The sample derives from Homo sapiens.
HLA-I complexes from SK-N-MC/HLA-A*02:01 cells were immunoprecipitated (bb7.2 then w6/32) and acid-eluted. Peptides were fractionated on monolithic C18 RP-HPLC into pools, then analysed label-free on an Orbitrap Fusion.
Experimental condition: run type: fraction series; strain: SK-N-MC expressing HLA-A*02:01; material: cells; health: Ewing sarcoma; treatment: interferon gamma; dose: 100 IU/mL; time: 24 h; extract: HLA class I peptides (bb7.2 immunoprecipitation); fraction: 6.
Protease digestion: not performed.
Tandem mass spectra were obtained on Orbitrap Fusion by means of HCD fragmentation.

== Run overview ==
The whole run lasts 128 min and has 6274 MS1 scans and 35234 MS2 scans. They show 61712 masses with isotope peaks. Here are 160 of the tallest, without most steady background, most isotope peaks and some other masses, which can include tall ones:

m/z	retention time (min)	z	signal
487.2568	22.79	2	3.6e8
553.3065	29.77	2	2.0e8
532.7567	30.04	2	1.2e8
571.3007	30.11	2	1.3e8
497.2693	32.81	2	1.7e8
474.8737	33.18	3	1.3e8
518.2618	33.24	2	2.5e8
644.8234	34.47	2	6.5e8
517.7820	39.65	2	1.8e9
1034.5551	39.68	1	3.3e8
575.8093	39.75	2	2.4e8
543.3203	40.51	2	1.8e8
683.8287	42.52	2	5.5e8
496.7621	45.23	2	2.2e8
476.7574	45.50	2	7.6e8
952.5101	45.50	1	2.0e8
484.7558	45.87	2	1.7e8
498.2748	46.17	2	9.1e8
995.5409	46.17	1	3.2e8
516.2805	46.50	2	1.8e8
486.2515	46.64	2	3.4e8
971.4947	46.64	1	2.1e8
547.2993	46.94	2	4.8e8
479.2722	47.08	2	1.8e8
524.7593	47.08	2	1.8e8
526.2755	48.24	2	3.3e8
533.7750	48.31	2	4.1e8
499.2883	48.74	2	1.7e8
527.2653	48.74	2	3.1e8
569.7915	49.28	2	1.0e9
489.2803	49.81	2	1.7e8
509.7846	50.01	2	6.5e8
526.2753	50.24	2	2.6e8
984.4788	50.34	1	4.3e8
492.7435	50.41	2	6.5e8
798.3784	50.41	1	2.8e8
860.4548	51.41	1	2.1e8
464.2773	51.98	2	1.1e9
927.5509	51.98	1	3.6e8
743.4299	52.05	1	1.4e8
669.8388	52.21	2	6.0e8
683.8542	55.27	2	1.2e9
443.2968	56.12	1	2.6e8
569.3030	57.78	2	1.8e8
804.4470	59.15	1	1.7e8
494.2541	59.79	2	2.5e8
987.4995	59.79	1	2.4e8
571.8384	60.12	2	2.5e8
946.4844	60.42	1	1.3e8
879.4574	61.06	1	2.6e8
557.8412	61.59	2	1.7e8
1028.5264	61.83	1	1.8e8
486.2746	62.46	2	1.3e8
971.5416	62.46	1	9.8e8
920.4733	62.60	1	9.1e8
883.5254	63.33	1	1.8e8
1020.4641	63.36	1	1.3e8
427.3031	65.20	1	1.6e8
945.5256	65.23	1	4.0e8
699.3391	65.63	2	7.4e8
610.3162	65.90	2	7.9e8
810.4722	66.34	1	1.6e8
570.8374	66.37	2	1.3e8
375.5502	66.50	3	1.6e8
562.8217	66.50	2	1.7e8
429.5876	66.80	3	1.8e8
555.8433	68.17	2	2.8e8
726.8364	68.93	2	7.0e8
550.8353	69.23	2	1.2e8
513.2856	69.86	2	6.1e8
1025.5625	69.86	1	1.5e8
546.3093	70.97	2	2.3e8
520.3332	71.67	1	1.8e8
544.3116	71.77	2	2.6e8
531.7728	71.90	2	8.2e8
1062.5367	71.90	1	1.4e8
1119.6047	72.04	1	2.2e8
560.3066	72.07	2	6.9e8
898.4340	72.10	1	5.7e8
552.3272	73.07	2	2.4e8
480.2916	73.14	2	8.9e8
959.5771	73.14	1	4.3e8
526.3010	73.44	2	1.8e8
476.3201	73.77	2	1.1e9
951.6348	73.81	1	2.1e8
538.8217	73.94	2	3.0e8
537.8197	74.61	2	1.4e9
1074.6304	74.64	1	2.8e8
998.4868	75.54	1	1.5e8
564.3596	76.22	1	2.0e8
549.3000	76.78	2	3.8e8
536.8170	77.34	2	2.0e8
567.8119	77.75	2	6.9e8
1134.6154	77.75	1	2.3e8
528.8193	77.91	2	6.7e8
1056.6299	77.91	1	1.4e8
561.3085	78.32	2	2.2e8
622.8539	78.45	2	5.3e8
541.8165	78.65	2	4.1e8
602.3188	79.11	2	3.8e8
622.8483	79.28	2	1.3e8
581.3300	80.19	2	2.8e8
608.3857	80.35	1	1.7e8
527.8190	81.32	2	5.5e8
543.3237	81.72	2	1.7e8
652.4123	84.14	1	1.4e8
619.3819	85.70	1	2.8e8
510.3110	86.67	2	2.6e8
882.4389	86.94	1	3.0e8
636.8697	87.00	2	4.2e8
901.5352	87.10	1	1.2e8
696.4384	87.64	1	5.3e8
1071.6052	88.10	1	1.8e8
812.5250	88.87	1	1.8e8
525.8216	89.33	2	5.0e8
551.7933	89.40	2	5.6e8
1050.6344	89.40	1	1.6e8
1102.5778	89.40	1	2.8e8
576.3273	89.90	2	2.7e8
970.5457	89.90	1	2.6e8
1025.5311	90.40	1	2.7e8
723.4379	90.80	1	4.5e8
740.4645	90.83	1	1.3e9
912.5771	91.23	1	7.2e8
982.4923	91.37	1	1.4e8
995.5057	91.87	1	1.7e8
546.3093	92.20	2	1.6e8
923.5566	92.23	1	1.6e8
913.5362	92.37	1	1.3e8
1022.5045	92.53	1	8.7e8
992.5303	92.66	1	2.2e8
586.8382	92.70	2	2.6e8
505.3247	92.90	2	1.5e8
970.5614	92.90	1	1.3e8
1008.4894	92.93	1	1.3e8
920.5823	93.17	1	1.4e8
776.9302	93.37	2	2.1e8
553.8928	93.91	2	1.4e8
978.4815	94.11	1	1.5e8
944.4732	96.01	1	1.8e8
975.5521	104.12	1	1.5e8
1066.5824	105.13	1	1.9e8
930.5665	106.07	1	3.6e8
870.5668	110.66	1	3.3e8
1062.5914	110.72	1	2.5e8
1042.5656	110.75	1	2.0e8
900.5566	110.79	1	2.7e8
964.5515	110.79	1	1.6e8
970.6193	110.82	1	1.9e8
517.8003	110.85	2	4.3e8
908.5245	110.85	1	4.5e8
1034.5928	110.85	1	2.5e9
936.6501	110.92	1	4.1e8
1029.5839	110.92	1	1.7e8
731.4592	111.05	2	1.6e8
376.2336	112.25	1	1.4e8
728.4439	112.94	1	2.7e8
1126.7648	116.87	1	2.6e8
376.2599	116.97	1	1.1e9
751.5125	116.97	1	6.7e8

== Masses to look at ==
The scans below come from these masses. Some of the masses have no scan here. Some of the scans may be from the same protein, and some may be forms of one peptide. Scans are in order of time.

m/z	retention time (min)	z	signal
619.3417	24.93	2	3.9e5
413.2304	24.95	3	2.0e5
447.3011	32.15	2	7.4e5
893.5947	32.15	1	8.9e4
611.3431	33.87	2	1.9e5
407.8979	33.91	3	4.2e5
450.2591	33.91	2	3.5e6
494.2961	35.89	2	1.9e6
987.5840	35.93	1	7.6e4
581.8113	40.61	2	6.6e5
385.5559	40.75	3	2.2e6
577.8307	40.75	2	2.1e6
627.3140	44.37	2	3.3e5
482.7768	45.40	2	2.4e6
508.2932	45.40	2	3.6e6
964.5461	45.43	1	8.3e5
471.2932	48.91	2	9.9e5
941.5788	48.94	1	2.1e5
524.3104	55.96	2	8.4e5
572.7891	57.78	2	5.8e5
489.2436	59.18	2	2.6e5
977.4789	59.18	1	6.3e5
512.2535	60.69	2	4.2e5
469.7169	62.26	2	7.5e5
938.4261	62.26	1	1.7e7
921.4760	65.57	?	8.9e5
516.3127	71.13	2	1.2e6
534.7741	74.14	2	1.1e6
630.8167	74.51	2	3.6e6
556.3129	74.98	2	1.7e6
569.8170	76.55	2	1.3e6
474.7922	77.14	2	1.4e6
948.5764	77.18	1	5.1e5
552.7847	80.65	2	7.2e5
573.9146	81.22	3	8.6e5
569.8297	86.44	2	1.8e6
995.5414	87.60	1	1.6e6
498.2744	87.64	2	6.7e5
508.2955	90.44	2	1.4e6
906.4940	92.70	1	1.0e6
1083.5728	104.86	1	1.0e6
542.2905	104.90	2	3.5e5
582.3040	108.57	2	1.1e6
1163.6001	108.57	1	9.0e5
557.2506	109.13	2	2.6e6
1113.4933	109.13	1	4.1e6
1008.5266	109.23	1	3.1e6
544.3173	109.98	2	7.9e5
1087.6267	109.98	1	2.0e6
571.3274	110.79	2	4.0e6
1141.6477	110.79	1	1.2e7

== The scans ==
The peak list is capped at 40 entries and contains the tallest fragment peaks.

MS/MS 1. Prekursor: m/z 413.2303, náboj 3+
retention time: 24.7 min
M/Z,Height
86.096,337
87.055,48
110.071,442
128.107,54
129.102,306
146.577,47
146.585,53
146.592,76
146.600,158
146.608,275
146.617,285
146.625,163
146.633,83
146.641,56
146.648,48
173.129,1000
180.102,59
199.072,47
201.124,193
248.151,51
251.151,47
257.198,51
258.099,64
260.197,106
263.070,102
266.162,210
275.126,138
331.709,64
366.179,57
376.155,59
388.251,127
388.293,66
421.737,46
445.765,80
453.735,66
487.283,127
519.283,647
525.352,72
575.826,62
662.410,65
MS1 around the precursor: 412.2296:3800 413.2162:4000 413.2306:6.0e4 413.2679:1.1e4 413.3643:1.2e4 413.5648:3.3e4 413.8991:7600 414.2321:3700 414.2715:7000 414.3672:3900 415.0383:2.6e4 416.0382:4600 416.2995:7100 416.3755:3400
Annotation: imm L/I at 86.096; imm H at 110.071; a2 at 173.129; b2 at 201.124; internal IH at 251.151; internal KK at 257.198; y2 at 260.197; internal M(+15.99)D at 263.070; internal HK at 266.162; internal HH at 275.126; y5(2+) at 331.709; internal DIH at 366.179; internal LM(+15.99)D at 376.155; y6(2+) at 388.251; y3 at 388.293; y7(2+) at 445.765; y8-CH4SO(2+) at 487.283; y8(2+) at 519.283; y4 at 525.352; y9(2+) at 575.826; y5 at 662.410
Rank 1: SLM(+15.99)DIHHKKL
ID confidence: 99%

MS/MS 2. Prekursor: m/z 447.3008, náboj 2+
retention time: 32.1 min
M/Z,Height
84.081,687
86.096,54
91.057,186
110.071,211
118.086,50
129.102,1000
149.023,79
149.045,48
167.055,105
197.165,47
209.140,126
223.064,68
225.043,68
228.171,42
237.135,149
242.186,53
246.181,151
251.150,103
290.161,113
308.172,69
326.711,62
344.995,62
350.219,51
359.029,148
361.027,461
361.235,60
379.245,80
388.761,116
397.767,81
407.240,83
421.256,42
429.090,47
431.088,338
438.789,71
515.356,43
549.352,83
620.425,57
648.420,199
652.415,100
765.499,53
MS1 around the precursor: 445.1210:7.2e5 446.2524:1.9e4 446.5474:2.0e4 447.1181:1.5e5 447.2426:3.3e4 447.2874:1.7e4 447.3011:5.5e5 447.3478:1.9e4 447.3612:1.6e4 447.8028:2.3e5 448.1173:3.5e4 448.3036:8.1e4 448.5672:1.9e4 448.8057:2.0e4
Annotation: imm K-NH3 at 84.081; imm L/I at 86.096; imm H at 110.071; y1 at 118.086; y2-H2O at 228.171; b2 at 242.186; y2 at 246.181; internal HVA at 308.172; y6(2+) at 326.711; internal LHV at 350.219; b3-H2O at 361.235; b3 at 379.245; b7(2+) at 388.761; internal HVAV at 407.240; internal LHVA at 421.256; precursor-NH3(2+) at 438.789; y5 at 515.356; b5 at 549.352; a6 at 620.425; b6 at 648.420; y6 at 652.415; y7 at 765.499
Rank 1: KLHVAVKV
ID confidence: 99%

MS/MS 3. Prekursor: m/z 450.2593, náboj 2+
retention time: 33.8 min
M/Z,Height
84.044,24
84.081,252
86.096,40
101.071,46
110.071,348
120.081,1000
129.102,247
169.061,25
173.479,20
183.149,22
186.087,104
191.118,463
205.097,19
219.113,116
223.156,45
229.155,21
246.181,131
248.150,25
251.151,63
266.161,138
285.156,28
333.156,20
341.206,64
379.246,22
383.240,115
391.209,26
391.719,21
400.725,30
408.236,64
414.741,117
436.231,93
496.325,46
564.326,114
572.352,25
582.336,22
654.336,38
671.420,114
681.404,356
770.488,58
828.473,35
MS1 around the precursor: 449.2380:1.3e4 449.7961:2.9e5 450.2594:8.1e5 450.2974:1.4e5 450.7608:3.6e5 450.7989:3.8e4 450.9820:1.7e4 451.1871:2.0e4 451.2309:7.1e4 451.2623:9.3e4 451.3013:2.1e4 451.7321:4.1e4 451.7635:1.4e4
Annotation: imm Q-NH3 at 84.044; imm K-NH3 at 84.081; imm L/I at 86.096; imm Q at 101.071; imm H at 110.071; imm F at 120.081; internal GQ at 186.087; a2 at 191.118; internal FG at 205.097; b2 at 219.113; internal LH-CO at 223.156; y2-NH3 at 229.155; y2 at 246.181; internal LH at 251.151; internal HK at 266.161; internal FGQ at 333.156; y6(2+) at 341.206; internal LHK at 379.246; y3 at 383.240; b7(2+) at 391.719; y7(2+) at 414.741; internal GQLH at 436.231; y4 at 496.325; b6 at 654.336; y6 at 681.404; y7 at 828.473
Rank 1: AFGQLHKV
ID confidence: 95%

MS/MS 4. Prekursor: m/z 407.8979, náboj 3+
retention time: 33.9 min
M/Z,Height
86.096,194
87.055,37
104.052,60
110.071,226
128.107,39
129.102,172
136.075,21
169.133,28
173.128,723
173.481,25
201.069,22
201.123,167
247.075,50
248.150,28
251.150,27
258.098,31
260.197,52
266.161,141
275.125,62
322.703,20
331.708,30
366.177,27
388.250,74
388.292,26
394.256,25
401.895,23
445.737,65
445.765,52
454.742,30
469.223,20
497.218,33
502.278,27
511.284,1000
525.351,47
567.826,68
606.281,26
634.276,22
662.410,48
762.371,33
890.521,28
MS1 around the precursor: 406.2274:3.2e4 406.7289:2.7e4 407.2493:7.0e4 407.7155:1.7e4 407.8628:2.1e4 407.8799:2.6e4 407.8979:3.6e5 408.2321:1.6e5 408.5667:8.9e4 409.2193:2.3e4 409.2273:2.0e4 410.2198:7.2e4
Relative to scan 1, this peptide measures about 16.00 Da lighter. Shared peaks include scan 1's b2, y2, y3, y4, y5, y5(2+), y6(2+) and y7(2+). Moved by the same mass, divided by the ion's charge: that scan's y8(2+) to 511.284, y9(2+) to 567.826.
Annotation: imm L/I at 86.096; imm M at 104.052; imm H at 110.071; a2 at 173.128; b2 at 201.123; internal MD at 247.075; internal IH at 251.150; y2 at 260.197; internal HK at 266.161; internal HH at 275.125; y5(2+) at 331.708; internal DIH at 366.177; y6(2+) at 388.250; y3 at 388.292; internal HKK at 394.256; precursor-H2O(3+) at 401.895; y7(2+) at 445.765; internal MDIH at 497.218; y8-H2O(2+) at 502.278; y8(2+) at 511.284; y4 at 525.351; y9(2+) at 567.826; y5 at 662.410; y7 at 890.521
Rank 1: SLMDIHHKKL
ID confidence: 99%

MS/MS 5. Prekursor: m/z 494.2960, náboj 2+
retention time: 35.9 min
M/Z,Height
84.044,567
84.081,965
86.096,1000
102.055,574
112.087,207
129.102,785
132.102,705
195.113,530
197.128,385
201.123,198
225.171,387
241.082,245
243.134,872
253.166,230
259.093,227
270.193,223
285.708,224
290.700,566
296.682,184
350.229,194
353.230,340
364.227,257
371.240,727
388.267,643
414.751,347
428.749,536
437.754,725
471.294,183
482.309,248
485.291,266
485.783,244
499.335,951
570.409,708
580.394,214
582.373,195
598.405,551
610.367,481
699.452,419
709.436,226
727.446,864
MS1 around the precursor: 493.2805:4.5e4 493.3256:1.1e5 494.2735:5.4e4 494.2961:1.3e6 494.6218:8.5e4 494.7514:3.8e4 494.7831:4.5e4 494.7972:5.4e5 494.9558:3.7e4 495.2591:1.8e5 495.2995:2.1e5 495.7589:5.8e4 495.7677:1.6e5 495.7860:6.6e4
Annotation: imm E-H2O at 84.044; imm K-NH3 at 84.081; imm L/I at 86.096; imm E at 102.055; imm R-NH3 at 112.087; y1 at 132.102; internal EE-H2O at 241.082; y2-H2O at 243.134; b2-NH3 at 253.166; internal EE at 259.093; b2 at 270.193; b5-H2O(2+) at 290.700; b3-H2O at 353.230; b6(2+) at 364.227; b3 at 371.240; b7(2+) at 428.749; b4-NH3 at 482.309; precursor-H2O(2+) at 485.291; precursor-NH3(2+) at 485.783; b4 at 499.335; a5 at 570.409; b5-H2O at 580.394; b5 at 598.405; a6 at 699.452; b6-H2O at 709.436; b6 at 727.446
Rank 1: RLTKVEEL
ID confidence: 90%

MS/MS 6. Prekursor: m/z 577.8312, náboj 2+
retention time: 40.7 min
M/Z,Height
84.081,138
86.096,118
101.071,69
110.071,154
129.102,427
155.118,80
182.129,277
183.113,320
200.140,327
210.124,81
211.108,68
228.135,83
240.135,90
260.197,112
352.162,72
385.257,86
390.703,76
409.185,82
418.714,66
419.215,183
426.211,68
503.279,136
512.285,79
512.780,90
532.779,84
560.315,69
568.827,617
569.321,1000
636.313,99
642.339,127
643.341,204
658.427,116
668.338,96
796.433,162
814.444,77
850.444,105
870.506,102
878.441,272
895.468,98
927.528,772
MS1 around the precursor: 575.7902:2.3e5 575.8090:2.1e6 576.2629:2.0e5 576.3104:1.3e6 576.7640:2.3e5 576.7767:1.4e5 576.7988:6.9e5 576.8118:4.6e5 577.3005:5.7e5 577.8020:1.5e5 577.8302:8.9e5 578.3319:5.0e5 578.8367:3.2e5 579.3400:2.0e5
Annotation: imm K-NH3 at 84.081; imm L/I at 86.096; a1 at 101.071; a2 at 200.140; b2-H2O at 210.124; b2-NH3 at 211.108; b2 at 228.135; y2 at 260.197; internal GPDR at 426.211; b9-H2O(2+) at 503.279; b9(2+) at 512.285; precursor-H2O(2+) at 568.827; precursor-NH3(2+) at 569.321; b6-NH3 at 636.313; y5 at 658.427; y7 at 870.506; b8-NH3 at 878.441; b8 at 895.468; y8 at 927.528
Rank 1: QVGPDRLEKL
ID confidence: 99%

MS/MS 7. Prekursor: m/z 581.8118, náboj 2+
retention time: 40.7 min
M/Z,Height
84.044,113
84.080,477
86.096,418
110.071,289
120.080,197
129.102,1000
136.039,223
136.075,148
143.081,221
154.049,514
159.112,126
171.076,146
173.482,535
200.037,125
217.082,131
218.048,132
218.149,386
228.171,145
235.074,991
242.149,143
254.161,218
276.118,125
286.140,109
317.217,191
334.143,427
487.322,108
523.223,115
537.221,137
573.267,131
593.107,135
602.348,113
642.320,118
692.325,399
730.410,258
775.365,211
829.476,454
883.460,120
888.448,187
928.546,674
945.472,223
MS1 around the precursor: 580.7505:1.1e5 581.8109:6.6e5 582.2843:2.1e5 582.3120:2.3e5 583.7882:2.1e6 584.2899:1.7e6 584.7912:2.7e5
Annotation: imm Q-NH3 at 84.044; imm K-NH3 at 84.080; imm L/I at 86.096; b2-CH4SO at 171.076; y2 at 218.149; b2 at 235.074; internal DGI at 286.140; y3 at 317.217; b3 at 334.143; y5 at 487.322; y6 at 602.348; y7 at 730.410; y8 at 829.476; y9 at 928.546; b9 at 945.472
Rank 1: SM(+15.99)VVQDGIVKA
ID confidence: 99%

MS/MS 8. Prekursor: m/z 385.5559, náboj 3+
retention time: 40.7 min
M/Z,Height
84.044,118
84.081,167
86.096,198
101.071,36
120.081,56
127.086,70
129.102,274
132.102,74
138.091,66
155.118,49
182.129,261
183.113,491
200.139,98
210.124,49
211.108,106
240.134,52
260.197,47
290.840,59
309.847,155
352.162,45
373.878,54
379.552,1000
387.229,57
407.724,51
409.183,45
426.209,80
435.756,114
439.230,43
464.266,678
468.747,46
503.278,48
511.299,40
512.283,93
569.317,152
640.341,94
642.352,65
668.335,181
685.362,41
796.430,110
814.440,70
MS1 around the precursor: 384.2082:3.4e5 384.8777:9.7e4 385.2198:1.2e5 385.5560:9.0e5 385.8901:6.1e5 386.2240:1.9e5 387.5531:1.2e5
Annotation: imm E-H2O at 84.044; imm K-NH3 at 84.081; imm L/I at 86.096; a1 at 101.071; y1 at 132.102; a2 at 200.139; b2-H2O at 210.124; b2-NH3 at 211.108; y2 at 260.197; y7(3+) at 290.840; y8(3+) at 309.847; precursor-H2O(3+) at 379.552; y6(2+) at 387.229; internal GPDR at 426.209; y7(2+) at 435.756; b8-H2O(2+) at 439.230; y8(2+) at 464.266; b9-H2O(2+) at 503.278; b9(2+) at 512.283
Rank 1: QVGPDRLEKL
ID confidence: 99%

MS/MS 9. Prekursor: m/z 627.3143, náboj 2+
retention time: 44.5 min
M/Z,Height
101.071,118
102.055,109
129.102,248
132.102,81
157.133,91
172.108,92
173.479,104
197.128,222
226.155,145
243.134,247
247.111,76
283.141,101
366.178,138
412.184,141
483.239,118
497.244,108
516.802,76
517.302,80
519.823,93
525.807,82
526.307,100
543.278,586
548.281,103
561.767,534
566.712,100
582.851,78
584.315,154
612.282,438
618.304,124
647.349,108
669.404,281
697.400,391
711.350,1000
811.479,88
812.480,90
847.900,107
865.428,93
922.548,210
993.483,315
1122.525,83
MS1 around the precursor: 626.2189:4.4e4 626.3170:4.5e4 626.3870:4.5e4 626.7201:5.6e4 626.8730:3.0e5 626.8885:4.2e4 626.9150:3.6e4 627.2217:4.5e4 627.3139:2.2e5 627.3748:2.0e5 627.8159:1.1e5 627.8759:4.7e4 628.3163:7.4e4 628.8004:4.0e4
Annotation: imm Q at 101.071; imm E at 102.055; y1 at 132.102; internal VP at 197.128; y2-H2O at 243.134; b2 at 247.111; internal PGQ at 283.141; internal VHE at 366.178; internal PGQE at 412.184; b4 at 483.239; b9(2+) at 497.244; y5 at 543.278; b5-CH4SO at 548.281; b10(2+) at 561.767; b5 at 612.282; precursor-H2O(2+) at 618.304; b6-CH4SO at 647.349; b6 at 711.350; b8 at 865.428; b9 at 993.483; b10 at 1122.525
Rank 1: VM(+15.99)VHEVPGQEI
ID confidence: 99%

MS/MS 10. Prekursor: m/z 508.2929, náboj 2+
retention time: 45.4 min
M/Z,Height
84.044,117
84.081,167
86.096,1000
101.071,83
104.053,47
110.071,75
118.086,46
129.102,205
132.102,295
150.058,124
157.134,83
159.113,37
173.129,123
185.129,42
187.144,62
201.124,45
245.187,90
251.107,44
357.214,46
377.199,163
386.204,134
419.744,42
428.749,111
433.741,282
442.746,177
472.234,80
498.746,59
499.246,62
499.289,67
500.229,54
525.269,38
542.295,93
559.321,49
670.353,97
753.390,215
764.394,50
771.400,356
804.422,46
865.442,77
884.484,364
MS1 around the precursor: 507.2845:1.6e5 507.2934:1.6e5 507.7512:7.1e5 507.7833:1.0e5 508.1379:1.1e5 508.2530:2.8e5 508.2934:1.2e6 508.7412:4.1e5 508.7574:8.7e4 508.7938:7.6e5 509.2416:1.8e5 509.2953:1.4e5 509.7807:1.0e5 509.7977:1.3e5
Annotation: imm Q-NH3 at 84.044; imm K-NH3 at 84.081; imm L/I at 86.096; imm Q at 101.071; y1 at 132.102; y2 at 245.187; b3 at 357.214; b7-H2O(2+) at 377.199; b7(2+) at 386.204; b8-H2O(2+) at 433.741; b8(2+) at 442.746; precursor-H2O(2+) at 499.289; b5-NH3 at 525.269; b5 at 542.295; b6 at 670.353; b7-H2O at 753.390; b7 at 771.400; b8 at 884.484
Rank 1: KIDGQQTII
ID confidence: 99%

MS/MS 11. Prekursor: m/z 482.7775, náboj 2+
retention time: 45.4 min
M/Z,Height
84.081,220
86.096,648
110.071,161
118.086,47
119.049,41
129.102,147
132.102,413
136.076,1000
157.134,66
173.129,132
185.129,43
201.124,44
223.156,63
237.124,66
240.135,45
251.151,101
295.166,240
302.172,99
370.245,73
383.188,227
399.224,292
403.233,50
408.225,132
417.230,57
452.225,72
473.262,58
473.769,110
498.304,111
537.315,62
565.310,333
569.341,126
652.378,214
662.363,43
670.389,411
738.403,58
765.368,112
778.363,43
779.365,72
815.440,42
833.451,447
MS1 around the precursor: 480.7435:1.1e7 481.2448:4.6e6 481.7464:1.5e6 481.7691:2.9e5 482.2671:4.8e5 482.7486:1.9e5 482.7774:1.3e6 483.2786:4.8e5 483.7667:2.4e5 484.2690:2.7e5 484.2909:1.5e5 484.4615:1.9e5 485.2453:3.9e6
Annotation: imm K-NH3 at 84.081; imm L/I at 86.096; y1 at 132.102; imm Y at 136.076; b2-NH3 at 240.135; y2 at 295.166; b3 at 370.245; b8-H2O(2+) at 408.225; b8(2+) at 417.230; precursor-H2O(2+) at 473.769; b5 at 498.304; b6 at 569.341; b7-H2O at 652.378; b7 at 670.389; b8-H2O at 815.440; b8 at 833.451
Rank 1: KQIGAATYI
ID confidence: 99%

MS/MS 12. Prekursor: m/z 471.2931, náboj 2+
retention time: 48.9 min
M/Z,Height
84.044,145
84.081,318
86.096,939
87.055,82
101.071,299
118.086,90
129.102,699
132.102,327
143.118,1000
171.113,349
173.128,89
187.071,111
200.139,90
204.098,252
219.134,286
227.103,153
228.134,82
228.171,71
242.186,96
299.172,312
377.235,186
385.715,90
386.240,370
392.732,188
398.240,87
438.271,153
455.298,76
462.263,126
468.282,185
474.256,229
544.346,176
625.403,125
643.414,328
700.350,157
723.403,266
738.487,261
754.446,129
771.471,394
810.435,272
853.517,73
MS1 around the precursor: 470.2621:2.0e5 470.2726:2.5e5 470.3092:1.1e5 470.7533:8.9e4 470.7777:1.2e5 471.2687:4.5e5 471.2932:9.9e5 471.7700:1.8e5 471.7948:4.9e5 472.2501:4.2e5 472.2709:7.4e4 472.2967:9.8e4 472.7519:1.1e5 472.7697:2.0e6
Annotation: imm Q-NH3 at 84.044; imm K-NH3 at 84.081; imm L/I at 86.096; imm N at 87.055; imm Q at 101.071; a2 at 143.118; b2 at 171.113; y2-NH3 at 187.071; internal QV-CO at 200.139; y2 at 204.098; internal QV at 228.134; internal VK at 228.171; b3 at 299.172; y7(2+) at 386.240; b4 at 398.240; internal QVKV at 455.298; y5 at 544.346; b6 at 625.403; y6 at 643.414; b7 at 738.487; y7-NH3 at 754.446; y7 at 771.471
Rank 1: GIQVKVINA
ID confidence: 99%
Apparently also in the isolation window: KLPEPSASL (2+, m/z 471.27): y1 at 132.102; y2 at 219.134; b2 at 242.186; b4 at 468.282; y5 at 474.256; y7 at 700.350; b7 at 723.403; b8 at 810.435

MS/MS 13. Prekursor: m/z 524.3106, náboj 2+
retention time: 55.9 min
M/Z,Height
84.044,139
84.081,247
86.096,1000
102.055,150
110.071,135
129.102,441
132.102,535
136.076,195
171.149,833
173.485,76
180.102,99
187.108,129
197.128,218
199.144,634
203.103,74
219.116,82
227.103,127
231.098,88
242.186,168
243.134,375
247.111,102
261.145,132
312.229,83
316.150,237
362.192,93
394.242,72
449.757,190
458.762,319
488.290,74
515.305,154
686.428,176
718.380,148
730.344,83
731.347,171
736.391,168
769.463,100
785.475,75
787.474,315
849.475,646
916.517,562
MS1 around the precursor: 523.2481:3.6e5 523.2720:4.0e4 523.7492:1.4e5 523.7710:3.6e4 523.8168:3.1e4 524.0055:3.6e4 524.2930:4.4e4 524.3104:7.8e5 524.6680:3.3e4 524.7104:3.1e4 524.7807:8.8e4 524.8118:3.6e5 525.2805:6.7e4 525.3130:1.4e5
Annotation: imm E-H2O at 84.044; imm K-NH3 at 84.081; imm L/I at 86.096; imm E at 102.055; y1 at 132.102; a2 at 171.149; b2 at 199.144; internal TE-CO at 203.103; internal M(+15.99)V-CO at 219.116; internal TE at 231.098; internal LK at 242.186; y2-H2O at 243.134; internal M(+15.99)V at 247.111; y2 at 261.145; b3 at 312.229; y3 at 362.192; b7(2+) at 394.242; b8-H2O(2+) at 449.757; b8(2+) at 458.762; internal VLKM(+15.99) at 488.290; precursor-H2O(2+) at 515.305; b6 at 686.428; y6-H2O at 718.380; y6 at 736.391; b7-H2O at 769.463; y7-CH4SO at 785.475; b7 at 787.474; y7 at 849.475; b8 at 916.517
Rank 1: VVLKM(+15.99)VTEI
ID confidence: 99%

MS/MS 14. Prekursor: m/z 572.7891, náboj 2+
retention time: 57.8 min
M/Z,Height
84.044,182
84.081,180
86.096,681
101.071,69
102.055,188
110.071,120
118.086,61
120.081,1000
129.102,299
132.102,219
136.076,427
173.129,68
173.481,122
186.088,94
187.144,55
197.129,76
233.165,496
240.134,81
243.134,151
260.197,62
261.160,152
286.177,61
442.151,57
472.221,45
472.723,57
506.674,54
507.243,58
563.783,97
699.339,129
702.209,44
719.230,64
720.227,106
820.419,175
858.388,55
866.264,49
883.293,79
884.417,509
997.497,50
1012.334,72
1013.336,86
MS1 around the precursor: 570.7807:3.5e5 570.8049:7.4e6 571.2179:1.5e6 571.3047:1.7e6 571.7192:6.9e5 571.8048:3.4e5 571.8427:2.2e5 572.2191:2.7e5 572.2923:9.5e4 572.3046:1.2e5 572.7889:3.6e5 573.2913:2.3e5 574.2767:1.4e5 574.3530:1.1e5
Annotation: imm E-H2O at 84.044; imm K-NH3 at 84.081; imm L/I at 86.096; imm Q at 101.071; imm E at 102.055; imm F at 120.081; y1 at 132.102; imm Y at 136.076; internal GQ at 186.088; a2 at 233.165; y2 at 260.197; b2 at 261.160; b8(2+) at 507.243; precursor-H2O(2+) at 563.783; y5 at 699.339; y7-CH4SO at 820.419; y7 at 884.417; y8 at 997.497
Rank 1: FLGQYM(+15.99)EKL
ID confidence: 99%

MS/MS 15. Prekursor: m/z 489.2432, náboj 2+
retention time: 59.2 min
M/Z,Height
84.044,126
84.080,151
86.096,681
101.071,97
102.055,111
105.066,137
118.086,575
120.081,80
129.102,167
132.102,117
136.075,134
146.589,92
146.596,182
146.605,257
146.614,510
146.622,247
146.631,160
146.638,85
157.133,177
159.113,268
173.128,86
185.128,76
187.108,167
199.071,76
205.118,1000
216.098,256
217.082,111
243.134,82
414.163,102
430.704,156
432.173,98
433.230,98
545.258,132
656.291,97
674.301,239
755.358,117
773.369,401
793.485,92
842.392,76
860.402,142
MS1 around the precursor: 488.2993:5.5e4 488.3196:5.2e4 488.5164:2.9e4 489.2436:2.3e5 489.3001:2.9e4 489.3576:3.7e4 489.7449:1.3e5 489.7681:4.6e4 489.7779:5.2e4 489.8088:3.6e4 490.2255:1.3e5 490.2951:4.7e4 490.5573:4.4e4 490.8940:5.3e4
Annotation: imm E-H2O at 84.044; imm L/I at 86.096; imm Q at 101.071; imm E at 102.055; y1 at 118.086; y2-H2O at 187.108; b2-NH3 at 199.071; y2 at 205.118; b2 at 216.098; internal SE at 217.082; internal EI at 243.134; b4-H2O at 414.163; b4 at 432.173; y4 at 433.230; b5 at 545.258; b6-H2O at 656.291; b6 at 674.301; b7-H2O at 755.358; b7 at 773.369; b8-H2O at 842.392; b8 at 860.402
Rank 1: SQSEIEVSV
ID confidence: 99%

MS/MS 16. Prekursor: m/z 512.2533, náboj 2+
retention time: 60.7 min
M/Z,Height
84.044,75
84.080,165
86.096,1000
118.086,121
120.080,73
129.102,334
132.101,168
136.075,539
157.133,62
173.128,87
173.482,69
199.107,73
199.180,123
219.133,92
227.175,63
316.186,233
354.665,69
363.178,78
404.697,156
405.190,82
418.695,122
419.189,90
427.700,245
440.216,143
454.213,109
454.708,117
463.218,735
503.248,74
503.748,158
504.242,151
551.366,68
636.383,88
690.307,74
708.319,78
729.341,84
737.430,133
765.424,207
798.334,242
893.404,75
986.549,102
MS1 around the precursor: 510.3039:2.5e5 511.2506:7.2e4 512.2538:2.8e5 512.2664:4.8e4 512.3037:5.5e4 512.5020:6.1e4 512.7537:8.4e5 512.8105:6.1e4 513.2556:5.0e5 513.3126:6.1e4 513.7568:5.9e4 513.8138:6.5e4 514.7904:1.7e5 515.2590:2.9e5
Annotation: no ion series assigned
Rank 1: none found

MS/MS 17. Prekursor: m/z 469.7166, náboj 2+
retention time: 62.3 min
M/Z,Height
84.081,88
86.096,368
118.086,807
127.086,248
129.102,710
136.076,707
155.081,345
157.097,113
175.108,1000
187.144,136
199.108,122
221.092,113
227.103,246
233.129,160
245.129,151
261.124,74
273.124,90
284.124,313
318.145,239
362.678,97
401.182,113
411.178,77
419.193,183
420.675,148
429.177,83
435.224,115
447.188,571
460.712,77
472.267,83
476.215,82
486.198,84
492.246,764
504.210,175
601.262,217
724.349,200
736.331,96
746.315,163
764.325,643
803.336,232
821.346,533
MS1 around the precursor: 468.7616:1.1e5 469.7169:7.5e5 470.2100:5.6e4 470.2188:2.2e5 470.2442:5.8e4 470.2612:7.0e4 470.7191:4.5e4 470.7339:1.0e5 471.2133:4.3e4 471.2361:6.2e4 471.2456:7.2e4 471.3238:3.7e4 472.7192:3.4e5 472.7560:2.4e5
Annotation: y1 at 118.086; internal GP-CO at 127.086; imm Y at 136.076; internal GP at 155.081; y2-H2O at 157.097; y2 at 175.108; internal PE-CO at 199.108; b2 at 221.092; internal PE at 227.103; internal PY-CO at 233.129; internal PY at 261.124; internal GPE at 284.124; b3 at 318.145; a4 at 419.193; b4-H2O at 429.177; y4 at 435.224; b4 at 447.188; precursor-H2O(2+) at 460.712; a5 at 476.215; b5-H2O at 486.198; y5 at 492.246; b5 at 504.210; b6 at 601.262; a7 at 736.331; b7-H2O at 746.315; b7 at 764.325; b8-H2O at 803.336; b8 at 821.346
Rank 1: YGPEGPYGV
ID confidence: 98%

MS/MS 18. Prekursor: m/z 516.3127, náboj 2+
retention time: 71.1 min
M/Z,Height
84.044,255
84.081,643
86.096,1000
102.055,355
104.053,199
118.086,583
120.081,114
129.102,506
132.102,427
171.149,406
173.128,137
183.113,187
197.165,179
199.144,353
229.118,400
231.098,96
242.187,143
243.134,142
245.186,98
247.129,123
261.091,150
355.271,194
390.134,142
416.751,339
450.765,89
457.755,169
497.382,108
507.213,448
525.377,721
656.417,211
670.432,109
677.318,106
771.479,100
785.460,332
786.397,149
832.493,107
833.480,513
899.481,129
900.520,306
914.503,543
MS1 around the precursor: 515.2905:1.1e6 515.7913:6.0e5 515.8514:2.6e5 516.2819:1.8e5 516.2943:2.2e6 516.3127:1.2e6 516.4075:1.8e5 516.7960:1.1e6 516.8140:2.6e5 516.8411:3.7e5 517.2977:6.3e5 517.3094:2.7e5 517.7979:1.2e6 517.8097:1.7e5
Relative to scan 13, the neutral mass is about 16.00 Da lighter. Recurring here: scan 13's b2 and y1. Shifted by that mass, divided by the ion's charge: scan 13's b6 to 670.432, b7 to 771.479, b8 to 900.520, b8(2+) to 450.765, y7 to 833.480.
Annotation: imm E-H2O at 84.044; imm K-NH3 at 84.081; imm L/I at 86.096; imm E at 102.055; imm M at 104.053; y1 at 132.102; a2 at 171.149; b2 at 199.144; y2-H2O at 243.134; b8(2+) at 450.765; b6 at 670.432; b7 at 771.479; y7 at 833.480; b8 at 900.520
Rank 1: VVLKMVTEI
ID confidence: 99%

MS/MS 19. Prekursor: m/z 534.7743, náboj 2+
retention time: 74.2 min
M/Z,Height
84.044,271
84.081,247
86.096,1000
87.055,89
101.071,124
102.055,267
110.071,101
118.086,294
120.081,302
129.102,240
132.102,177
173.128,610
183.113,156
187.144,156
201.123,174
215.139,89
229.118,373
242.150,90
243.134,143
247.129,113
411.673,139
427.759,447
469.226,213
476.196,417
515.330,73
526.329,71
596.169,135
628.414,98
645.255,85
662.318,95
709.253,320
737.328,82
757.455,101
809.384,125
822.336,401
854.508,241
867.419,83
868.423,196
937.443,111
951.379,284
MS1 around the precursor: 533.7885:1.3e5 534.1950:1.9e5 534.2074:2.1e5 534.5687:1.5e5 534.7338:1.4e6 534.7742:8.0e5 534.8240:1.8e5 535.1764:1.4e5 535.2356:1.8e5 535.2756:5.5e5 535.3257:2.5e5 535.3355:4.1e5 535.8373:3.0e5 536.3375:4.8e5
Annotation: imm Q-NH3 at 84.044; imm K-NH3 at 84.081; imm L/I at 86.096; imm Q at 101.071; imm F at 120.081; y1 at 132.102; a2 at 173.128; b2-H2O at 183.113; b2 at 201.123; y2-H2O at 242.150; y2-NH3 at 243.134; b8(2+) at 469.226; b6 at 662.318; b7 at 809.384; y7 at 868.423; b8 at 937.443
Rank 1: SLDKSMFQL
ID confidence: 99%
Apparently also in the isolation window: TLPELVQRL (2+, m/z 534.82): b2 at 215.139; y4 at 515.330; y5 at 628.414; y6 at 757.455; y7 at 854.508

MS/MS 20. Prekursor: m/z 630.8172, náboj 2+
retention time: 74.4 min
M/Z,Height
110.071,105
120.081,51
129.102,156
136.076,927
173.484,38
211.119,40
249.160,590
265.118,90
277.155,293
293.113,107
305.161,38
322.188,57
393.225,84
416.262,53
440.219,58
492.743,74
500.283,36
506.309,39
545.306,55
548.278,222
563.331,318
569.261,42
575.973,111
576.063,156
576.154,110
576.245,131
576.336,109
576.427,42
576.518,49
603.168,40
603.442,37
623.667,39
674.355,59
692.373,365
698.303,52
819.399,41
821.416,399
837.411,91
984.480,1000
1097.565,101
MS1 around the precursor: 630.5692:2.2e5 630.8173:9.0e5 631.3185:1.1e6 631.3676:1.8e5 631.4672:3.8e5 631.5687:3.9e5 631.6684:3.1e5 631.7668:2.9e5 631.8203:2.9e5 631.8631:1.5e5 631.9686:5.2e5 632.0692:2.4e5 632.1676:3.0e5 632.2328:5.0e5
Annotation: imm F at 120.081; imm Y at 136.076; a2 at 249.160; internal YE-CO at 265.118; b2 at 277.155; internal YE at 293.113; y2-NH3 at 305.161; y2 at 322.188; y3 at 393.225; b3 at 440.219; y8(2+) at 492.743; y4 at 506.309; b9(2+) at 548.278; y5 at 563.331; b4 at 569.261; y6 at 692.373; b5 at 698.303; y7 at 821.416; y8 at 984.480; y9 at 1097.565
Rank 1: YLYEEGLARF
ID confidence: 99%

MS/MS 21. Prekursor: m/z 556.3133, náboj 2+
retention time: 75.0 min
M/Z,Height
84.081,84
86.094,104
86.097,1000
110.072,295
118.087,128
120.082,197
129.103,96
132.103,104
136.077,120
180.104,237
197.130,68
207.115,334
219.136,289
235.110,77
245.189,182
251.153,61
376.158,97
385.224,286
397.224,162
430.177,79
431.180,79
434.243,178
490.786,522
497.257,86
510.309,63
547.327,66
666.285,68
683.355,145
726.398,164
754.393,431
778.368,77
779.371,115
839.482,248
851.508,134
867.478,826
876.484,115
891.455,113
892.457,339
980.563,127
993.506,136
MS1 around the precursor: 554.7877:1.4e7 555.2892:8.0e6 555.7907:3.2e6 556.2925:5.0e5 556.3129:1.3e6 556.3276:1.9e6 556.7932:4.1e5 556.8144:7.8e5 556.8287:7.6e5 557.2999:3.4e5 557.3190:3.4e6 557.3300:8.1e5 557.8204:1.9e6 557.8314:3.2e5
Annotation: imm L/I at 86.097; imm H at 110.072; y1 at 132.103; b2-CH4SO at 197.130; b3 at 376.158; y3 at 397.224; y4 at 510.309; y7 at 851.508
Rank 1: LM(+15.99)DLLIHQL
ID confidence: 99%

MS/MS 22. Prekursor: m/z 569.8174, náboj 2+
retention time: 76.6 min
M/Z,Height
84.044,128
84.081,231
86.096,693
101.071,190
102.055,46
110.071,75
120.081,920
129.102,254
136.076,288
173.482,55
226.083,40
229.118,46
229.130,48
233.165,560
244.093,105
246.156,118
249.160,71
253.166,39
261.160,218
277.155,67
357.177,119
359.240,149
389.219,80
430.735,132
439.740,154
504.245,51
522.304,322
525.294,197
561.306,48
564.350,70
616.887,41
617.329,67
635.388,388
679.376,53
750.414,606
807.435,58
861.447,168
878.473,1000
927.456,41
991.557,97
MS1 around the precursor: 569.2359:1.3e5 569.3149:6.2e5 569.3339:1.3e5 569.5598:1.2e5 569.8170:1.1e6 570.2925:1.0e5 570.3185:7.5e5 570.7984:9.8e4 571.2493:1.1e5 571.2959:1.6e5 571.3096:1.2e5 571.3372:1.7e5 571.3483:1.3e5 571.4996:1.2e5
Annotation: imm Q-NH3 at 84.044; imm L/I at 86.096; imm Q at 101.071; imm F at 120.081; imm Y at 136.076; internal DL at 229.118; y2-NH3 at 229.130; a2 at 233.165; internal QD at 244.093; y2 at 246.156; internal LY-CO at 249.160; b2 at 261.160; internal LY at 277.155; internal LQD at 357.177; y3 at 359.240; b3 at 389.219; y7-H2O(2+) at 430.735; y7(2+) at 439.740; b4 at 504.245; y4 at 522.304; b8(2+) at 525.294; precursor-NH3(2+) at 561.306; b5 at 617.329; y5 at 635.388; y6 at 750.414; y7-NH3 at 861.447; y7 at 878.473; y8 at 991.557
Rank 1: FLQDLYLRA
ID confidence: 99%

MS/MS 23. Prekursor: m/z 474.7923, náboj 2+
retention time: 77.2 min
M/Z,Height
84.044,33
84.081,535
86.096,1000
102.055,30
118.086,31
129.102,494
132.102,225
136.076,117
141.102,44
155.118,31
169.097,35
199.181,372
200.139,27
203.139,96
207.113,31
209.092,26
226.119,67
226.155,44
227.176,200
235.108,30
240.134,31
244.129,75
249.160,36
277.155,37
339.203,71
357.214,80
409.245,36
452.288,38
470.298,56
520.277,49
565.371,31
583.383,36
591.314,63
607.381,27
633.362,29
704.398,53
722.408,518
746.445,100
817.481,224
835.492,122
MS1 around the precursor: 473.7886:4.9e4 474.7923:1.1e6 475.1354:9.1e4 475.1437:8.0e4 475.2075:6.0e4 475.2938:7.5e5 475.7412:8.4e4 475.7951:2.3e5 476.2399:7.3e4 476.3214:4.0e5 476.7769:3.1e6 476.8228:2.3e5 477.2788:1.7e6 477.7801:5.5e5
Annotation: imm K-NH3 at 84.081; imm L/I at 86.096; y1 at 132.102; imm Y at 136.076; a2 at 199.181; y2 at 203.139; internal YA-CO at 207.113; b2 at 227.176; internal YA at 235.108; internal DK at 244.129; internal LY-CO at 249.160; internal LY at 277.155; internal LDK at 357.214; b7(2+) at 409.245; b4-H2O at 452.288; b4 at 470.298; internal DKLY at 520.277; b5-H2O at 565.371; b5 at 583.383; y5 at 607.381; y6-H2O at 704.398; y6 at 722.408; b6 at 746.445; b7 at 817.481; y7 at 835.492
Rank 1: LLDKLYAL
ID confidence: 99%

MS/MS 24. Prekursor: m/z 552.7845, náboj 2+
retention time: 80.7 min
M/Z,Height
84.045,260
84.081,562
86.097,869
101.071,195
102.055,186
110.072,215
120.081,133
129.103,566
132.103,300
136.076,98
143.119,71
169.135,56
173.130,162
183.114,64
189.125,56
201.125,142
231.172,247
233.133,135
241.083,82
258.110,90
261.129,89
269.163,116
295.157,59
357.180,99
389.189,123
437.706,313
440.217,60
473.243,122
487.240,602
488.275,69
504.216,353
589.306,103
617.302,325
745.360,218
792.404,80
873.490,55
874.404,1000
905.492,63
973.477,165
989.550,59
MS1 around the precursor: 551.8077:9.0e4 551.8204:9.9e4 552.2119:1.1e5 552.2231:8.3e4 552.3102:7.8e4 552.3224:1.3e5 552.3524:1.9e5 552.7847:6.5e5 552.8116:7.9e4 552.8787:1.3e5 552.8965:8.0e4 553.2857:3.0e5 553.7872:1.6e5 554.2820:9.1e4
Annotation: imm E-H2O at 84.045; imm L/I at 86.097; imm Q at 101.071; imm E at 102.055; y1 at 132.103; y2 at 231.172; a2 at 233.133; internal QE at 258.110; b2 at 261.129; internal LQD at 357.180; b3 at 389.189; b4-CH4SO at 440.217; y4 at 488.275; b4 at 504.216; a5 at 589.306; b5 at 617.302; b6 at 745.360; b7 at 874.404; b8 at 973.477
Rank 1: M(+15.99)LQDIQEVL
ID confidence: 99%

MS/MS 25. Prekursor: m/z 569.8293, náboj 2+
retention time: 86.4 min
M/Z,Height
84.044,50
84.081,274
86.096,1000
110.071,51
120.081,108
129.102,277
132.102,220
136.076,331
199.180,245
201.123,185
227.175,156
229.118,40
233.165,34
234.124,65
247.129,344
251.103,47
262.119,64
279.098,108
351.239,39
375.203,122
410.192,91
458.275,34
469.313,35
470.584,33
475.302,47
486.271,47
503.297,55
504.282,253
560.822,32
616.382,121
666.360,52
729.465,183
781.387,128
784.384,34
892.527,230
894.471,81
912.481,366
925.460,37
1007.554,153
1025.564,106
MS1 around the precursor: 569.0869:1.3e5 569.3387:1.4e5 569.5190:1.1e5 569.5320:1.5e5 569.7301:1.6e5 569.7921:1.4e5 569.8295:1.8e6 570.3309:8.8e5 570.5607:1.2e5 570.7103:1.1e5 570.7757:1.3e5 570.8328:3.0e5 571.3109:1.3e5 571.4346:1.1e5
Annotation: imm K-NH3 at 84.081; imm L/I at 86.096; imm F at 120.081; y1 at 132.102; imm Y at 136.076; a2 at 199.180; b2 at 227.175; y2-H2O at 229.118; internal NF-CO at 234.124; y2 at 247.129; internal YD-CO at 251.103; internal NF at 262.119; internal YD at 279.098; internal NFL at 375.203; y3 at 410.192; b4 at 469.313; internal LKNF at 503.297; b8(2+) at 504.282; precursor-H2O(2+) at 560.822; b5 at 616.382; b6 at 729.465; y6 at 784.384; b7 at 892.527; y7-H2O at 894.471; y7 at 912.481; b8 at 1007.554; y8 at 1025.564
Rank 1: ILKNFLYDI
ID confidence: 99%

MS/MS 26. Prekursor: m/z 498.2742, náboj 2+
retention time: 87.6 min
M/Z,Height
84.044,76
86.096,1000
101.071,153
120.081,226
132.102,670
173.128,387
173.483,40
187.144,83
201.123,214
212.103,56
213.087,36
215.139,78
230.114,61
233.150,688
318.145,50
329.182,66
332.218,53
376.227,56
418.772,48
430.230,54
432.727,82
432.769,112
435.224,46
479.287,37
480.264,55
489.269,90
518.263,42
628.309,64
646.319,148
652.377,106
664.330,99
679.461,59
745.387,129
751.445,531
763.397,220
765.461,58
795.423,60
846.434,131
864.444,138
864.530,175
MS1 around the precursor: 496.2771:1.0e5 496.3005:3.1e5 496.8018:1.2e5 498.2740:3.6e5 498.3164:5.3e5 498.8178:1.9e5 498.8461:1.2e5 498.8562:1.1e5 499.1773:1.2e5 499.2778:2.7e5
Annotation: imm Q-NH3 at 84.044; imm L/I at 86.096; imm Q at 101.071; imm F at 120.081; y1 at 132.102; a2 at 173.128; b2 at 201.123; internal QT-H2O at 212.103; y2-H2O at 215.139; internal QT at 230.114; y2 at 233.150; b3 at 329.182; y3 at 332.218; b4 at 430.230; internal TSFV at 435.224; y4 at 479.287; precursor-H2O(2+) at 489.269; b6-H2O at 646.319; b6 at 664.330; b7-H2O at 745.387; b7 at 763.397; y7 at 795.423; b8-H2O at 846.434; b8 at 864.444
Rank 1: SLQTSFVTL
ID confidence: 99%

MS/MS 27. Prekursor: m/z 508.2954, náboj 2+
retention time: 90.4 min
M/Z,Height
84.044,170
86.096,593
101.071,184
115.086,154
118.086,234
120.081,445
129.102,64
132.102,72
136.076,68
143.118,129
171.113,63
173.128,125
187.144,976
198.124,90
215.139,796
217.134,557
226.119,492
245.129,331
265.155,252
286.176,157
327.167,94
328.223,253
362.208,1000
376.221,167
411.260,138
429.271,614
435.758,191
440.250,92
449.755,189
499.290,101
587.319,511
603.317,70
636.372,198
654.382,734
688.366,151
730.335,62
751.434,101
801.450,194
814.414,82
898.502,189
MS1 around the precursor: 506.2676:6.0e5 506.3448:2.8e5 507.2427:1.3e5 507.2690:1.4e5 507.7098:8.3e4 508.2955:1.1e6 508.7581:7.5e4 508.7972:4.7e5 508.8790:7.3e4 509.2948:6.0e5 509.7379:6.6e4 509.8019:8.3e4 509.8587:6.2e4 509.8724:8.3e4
Annotation: imm Q-NH3 at 84.044; imm L/I at 86.096; imm Q at 101.071; y1 at 118.086; imm F at 120.081; y2 at 265.155; y3 at 362.208; precursor-H2O(2+) at 499.290; b6-H2O at 636.372; b6 at 654.382; b7 at 751.434; b8 at 898.502
Rank 1: TTLPIQPFV
ID confidence: 55%
Alternatives: other (confidence 45%)

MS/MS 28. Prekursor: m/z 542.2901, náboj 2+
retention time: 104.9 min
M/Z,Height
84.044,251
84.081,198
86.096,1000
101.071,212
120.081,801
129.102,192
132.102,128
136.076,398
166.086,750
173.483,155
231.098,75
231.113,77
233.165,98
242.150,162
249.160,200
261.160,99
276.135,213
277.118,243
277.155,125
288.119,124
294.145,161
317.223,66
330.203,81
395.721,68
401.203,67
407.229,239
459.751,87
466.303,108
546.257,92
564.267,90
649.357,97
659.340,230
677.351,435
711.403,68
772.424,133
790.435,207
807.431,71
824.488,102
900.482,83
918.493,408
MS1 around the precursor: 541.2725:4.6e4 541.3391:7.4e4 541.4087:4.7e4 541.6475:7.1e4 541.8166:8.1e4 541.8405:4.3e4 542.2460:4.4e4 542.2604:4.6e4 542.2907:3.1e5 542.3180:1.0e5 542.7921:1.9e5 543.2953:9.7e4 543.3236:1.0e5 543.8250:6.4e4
Annotation: imm E-H2O at 84.044; imm L/I at 86.096; imm Q at 101.071; imm F at 120.081; imm Y at 136.076; y1 at 166.086; internal TE at 231.098; internal LQ at 242.150; a2 at 249.160; y2-H2O at 276.135; y2-NH3 at 277.118; b2 at 277.155; internal TEG at 288.119; y2 at 294.145; internal LTEG at 401.203; y3 at 407.229; b5-H2O at 546.257; b5 at 564.267; a6 at 649.357; b6-H2O at 659.340; b6 at 677.351; b7-H2O at 772.424; b7 at 790.435; y7 at 807.431; b8-H2O at 900.482; b8 at 918.493
Rank 1: YLTEGLLQF
ID confidence: 99%

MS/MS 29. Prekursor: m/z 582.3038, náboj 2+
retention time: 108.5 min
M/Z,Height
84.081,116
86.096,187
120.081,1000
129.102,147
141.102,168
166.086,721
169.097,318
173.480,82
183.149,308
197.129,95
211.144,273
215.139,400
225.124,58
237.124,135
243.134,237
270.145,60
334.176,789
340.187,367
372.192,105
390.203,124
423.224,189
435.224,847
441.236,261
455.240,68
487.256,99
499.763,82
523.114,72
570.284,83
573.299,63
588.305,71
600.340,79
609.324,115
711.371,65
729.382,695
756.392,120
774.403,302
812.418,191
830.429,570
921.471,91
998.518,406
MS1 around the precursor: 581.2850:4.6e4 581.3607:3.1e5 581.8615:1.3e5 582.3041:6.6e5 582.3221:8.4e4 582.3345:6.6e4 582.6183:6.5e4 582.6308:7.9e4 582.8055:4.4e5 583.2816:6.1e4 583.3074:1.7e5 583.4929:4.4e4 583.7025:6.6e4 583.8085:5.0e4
Annotation: imm L/I at 86.096; imm F at 120.081; internal PA-CO at 141.102; y1 at 166.086; internal PA at 169.097; internal PL-CO at 183.149; internal PL at 211.144; a2 at 215.139; b2-H2O at 225.124; y2 at 237.124; b2 at 243.134; internal TPA at 270.145; y3 at 334.176; internal PLE at 340.187; b3-H2O at 372.192; b3 at 390.203; y4 at 435.224; internal PLET at 441.236; b4 at 487.256; precursor-H2O(2+) at 573.299; b5 at 600.340; internal PLETPA at 609.324; b6-H2O at 711.371; b6 at 729.382; y7-H2O at 756.392; y7 at 774.403; b7-H2O at 812.418; b7 at 830.429; y8 at 921.471; b9 at 998.518
Rank 1: EIFPLETPAF
ID confidence: 99%

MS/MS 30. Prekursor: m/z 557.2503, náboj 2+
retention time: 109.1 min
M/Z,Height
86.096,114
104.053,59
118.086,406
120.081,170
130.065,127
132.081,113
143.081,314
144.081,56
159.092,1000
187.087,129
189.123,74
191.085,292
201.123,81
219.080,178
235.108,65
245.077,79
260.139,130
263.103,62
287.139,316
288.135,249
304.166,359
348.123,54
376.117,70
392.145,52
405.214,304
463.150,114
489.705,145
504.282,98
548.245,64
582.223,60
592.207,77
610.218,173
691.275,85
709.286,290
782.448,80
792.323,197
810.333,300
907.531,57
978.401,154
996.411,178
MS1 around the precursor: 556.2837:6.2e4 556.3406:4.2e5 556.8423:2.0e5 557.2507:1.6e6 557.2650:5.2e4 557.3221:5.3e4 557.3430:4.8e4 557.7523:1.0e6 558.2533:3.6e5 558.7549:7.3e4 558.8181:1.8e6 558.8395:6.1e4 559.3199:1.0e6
Annotation: imm M at 104.053; y1 at 118.086; imm F at 120.081; imm W at 159.092; a2 at 191.085; internal VT at 201.123; b2 at 219.080; internal DF-CO at 235.108; internal ED at 245.077; internal TW-CO at 260.139; internal DF at 263.103; internal TW at 288.135; y2 at 304.166; b3 at 348.123; internal MED at 376.117; internal EDF at 392.145; y3 at 405.214; b4 at 463.150; y4 at 504.282; precursor-H2O(2+) at 548.245; a5 at 582.223; b5-H2O at 592.207; b5 at 610.218; b6-H2O at 691.275; b6 at 709.286; b7-H2O at 792.323; b7 at 810.333; b8-H2O at 978.401; b8 at 996.411
Rank 1: SMEDFVTWV
ID confidence: 99%

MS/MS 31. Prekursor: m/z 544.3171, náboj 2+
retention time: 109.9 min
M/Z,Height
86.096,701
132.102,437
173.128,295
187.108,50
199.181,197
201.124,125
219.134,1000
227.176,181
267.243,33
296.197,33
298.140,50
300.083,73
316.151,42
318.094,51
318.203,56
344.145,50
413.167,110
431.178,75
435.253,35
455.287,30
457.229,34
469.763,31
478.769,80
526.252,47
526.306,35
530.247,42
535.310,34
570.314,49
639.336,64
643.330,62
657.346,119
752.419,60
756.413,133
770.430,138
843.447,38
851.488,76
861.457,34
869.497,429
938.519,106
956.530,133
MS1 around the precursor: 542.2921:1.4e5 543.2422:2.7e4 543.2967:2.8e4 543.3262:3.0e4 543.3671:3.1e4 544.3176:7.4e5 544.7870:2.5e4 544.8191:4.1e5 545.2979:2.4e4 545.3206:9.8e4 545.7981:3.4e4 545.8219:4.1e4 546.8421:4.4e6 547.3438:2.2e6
Annotation: imm L/I at 86.096; y1 at 132.102; internal VS at 187.108; a2 at 199.181; y2-H2O at 201.124; y2 at 219.134; b2 at 227.176; internal DSL-H2O at 298.140; internal DDS-H2O at 300.083; internal DSL at 316.151; internal DDS at 318.094; y3 at 318.203; internal LDD at 344.145; internal LDDS at 431.178; b4 at 455.287; internal LLDD at 457.229; precursor-H2O(2+) at 535.310; b5 at 570.314; b6-H2O at 639.336; b6 at 657.346; b7-H2O at 752.419; b7 at 770.430; y8-H2O at 843.447; b8-H2O at 851.488; y8 at 861.457; b8 at 869.497; b9-H2O at 938.519; b9 at 956.530
Rank 1: LLLDDSLVSI
ID confidence: 99%

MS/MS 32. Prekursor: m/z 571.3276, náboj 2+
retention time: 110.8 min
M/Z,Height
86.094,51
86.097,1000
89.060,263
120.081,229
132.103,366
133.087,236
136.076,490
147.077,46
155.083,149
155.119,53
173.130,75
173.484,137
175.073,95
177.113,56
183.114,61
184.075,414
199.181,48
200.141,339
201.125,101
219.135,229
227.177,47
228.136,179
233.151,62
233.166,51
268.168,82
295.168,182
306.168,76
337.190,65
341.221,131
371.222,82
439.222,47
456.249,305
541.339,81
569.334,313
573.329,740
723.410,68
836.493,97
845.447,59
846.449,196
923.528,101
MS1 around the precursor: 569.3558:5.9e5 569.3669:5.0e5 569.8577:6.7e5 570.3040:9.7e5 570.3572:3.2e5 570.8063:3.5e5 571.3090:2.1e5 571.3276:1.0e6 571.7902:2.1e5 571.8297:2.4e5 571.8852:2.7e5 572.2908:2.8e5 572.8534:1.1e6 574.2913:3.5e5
Annotation: imm L/I at 86.097; y1 at 132.103; internal SS-CO at 147.077; internal PG at 155.083; internal SS at 175.073; internal LL-CO at 199.181; a2 at 200.141; y2-H2O at 201.125; y2 at 219.135; internal LL at 227.177; b2 at 228.136; internal IPG at 268.168; y3 at 306.168; b3 at 341.221; b4-NH3 at 439.222; b4 at 456.249; a5 at 541.339; b5 at 569.334; y6 at 573.329; b7 at 723.410; b8 at 836.493; b9 at 923.528
Rank 1: NLLDIPGLSSL
ID confidence: 99%

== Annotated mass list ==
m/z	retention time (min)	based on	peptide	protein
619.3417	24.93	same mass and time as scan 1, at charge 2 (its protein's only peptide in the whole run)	SLM(+15.99)DIHHKKL	GPALPP1 (rests on one peptide)
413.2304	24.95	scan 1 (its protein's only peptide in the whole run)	SLM(+15.99)DIHHKKL	GPALPP1 (rests on one peptide)
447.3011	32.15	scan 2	KLHVAVKV	ILF3 (or a close relative)
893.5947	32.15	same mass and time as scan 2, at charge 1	KLHVAVKV	ILF3 (or a close relative)
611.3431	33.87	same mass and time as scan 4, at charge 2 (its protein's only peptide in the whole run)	SLMDIHHKKL	GPALPP1 (rests on one peptide)
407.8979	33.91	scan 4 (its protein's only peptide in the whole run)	SLMDIHHKKL	GPALPP1 (rests on one peptide)
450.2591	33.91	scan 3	AFGQLHKV	ILF3
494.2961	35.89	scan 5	RLTKVEEL	UHRF1
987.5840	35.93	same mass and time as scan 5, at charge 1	RLTKVEEL	UHRF1
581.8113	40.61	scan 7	SM(+15.99)VVQDGIVKA	PRDX5
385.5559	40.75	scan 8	QVGPDRLEKL	EIF3B
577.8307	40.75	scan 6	QVGPDRLEKL	EIF3B
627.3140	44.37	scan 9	VM(+15.99)VHEVPGQEI	ESYT1
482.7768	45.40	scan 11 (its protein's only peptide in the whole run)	KQIGAATYI	RND3 (rests on one peptide)
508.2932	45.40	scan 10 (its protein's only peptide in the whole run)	KIDGQQTII	CAPZA2 (rests on one peptide)
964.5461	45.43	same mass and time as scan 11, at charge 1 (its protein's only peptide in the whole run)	KQIGAATYI	RND3 (rests on one peptide)
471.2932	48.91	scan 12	GIQVKVINA	GMPS
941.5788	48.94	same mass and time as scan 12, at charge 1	GIQVKVINA	GMPS
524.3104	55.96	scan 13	VVLKM(+15.99)VTEI	GMPS
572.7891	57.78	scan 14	FLGQYM(+15.99)EKL	ESYT1
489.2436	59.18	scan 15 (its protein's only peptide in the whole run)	SQSEIEVSV	PDE7A (rests on one peptide)
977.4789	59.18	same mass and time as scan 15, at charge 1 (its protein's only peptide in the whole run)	SQSEIEVSV	PDE7A (rests on one peptide)
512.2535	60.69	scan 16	unknown	-
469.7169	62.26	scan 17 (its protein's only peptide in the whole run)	YGPEGPYGV	PGRMC1 (rests on one peptide)
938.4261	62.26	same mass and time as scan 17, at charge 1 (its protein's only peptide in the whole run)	YGPEGPYGV	PGRMC1 (rests on one peptide)
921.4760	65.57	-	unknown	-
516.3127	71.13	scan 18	VVLKMVTEI	GMPS
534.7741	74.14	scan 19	SLDKSMFQL	RUSC2
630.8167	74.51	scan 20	YLYEEGLARF	TTLL5
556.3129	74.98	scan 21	LM(+15.99)DLLIHQL	SCAPER
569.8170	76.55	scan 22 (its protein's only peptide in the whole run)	FLQDLYLRA	SIX5 (rests on one peptide)
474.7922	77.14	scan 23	LLDKLYAL	IMP3
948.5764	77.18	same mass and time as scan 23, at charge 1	LLDKLYAL	IMP3
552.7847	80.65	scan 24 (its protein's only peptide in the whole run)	M(+15.99)LQDIQEVL	TRIM68 (rests on one peptide)
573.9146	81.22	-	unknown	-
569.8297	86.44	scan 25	ILKNFLYDI	GMPS
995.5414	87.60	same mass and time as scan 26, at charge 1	SLQTSFVTL	ATP6V1D
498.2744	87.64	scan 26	SLQTSFVTL	ATP6V1D
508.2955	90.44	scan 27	TTLPIQPFV (uncertain)	RUSC2, if the peptide is right
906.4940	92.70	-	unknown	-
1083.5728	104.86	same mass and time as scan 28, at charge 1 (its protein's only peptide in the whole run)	YLTEGLLQF	NFE2L1 (rests on one peptide)
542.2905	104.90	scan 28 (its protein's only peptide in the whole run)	YLTEGLLQF	NFE2L1 (rests on one peptide)
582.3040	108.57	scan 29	EIFPLETPAF	GMPS
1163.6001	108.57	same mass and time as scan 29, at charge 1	EIFPLETPAF	GMPS
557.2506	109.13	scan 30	SMEDFVTWV	IMP3
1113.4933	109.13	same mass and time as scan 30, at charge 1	SMEDFVTWV	IMP3
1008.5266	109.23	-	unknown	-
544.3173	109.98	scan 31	LLLDDSLVSI	PRDX5
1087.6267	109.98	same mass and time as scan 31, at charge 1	LLLDDSLVSI	PRDX5
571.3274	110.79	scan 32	NLLDIPGLSSL	ESYT1
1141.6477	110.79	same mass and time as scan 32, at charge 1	NLLDIPGLSSL	ESYT1

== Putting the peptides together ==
- Scans 2 and 3: 2 peptides of Interleukin enhancer-binding factor 3 (ILF3, Q12906). These scans cover residues 326-333 and 454-461 of its 894 residues. 1 of the peptides could also come from a close relative.
- Scans 7 and 31: 2 peptides of Peroxiredoxin-5, mitochondrial (PRDX5, P30044). These scans cover residues 163-172 and 182-192 of its 214 residues.
- Scans 9, 14 and 32: 3 peptides of Extended synaptotagmin-1 (ESYT1, Q9BSJ8). These scans cover residues 152-160, 279-289 and 388-398 of its 1104 residues.
- Scans 12, 13, 18, 25 and 29: 4 peptides of GMP synthase [glutamine-hydrolyzing] (GMPS, P49915). These scans cover residues 53-62, 202-210, 291-299 and 661-669 of its 693 residues.
- Scans 23 and 30: 2 peptides of U3 small nucleolar ribonucleoprotein protein IMP3 (IMP3, Q9NV31). These scans cover residues 79-86 and 153-161 of its 184 residues.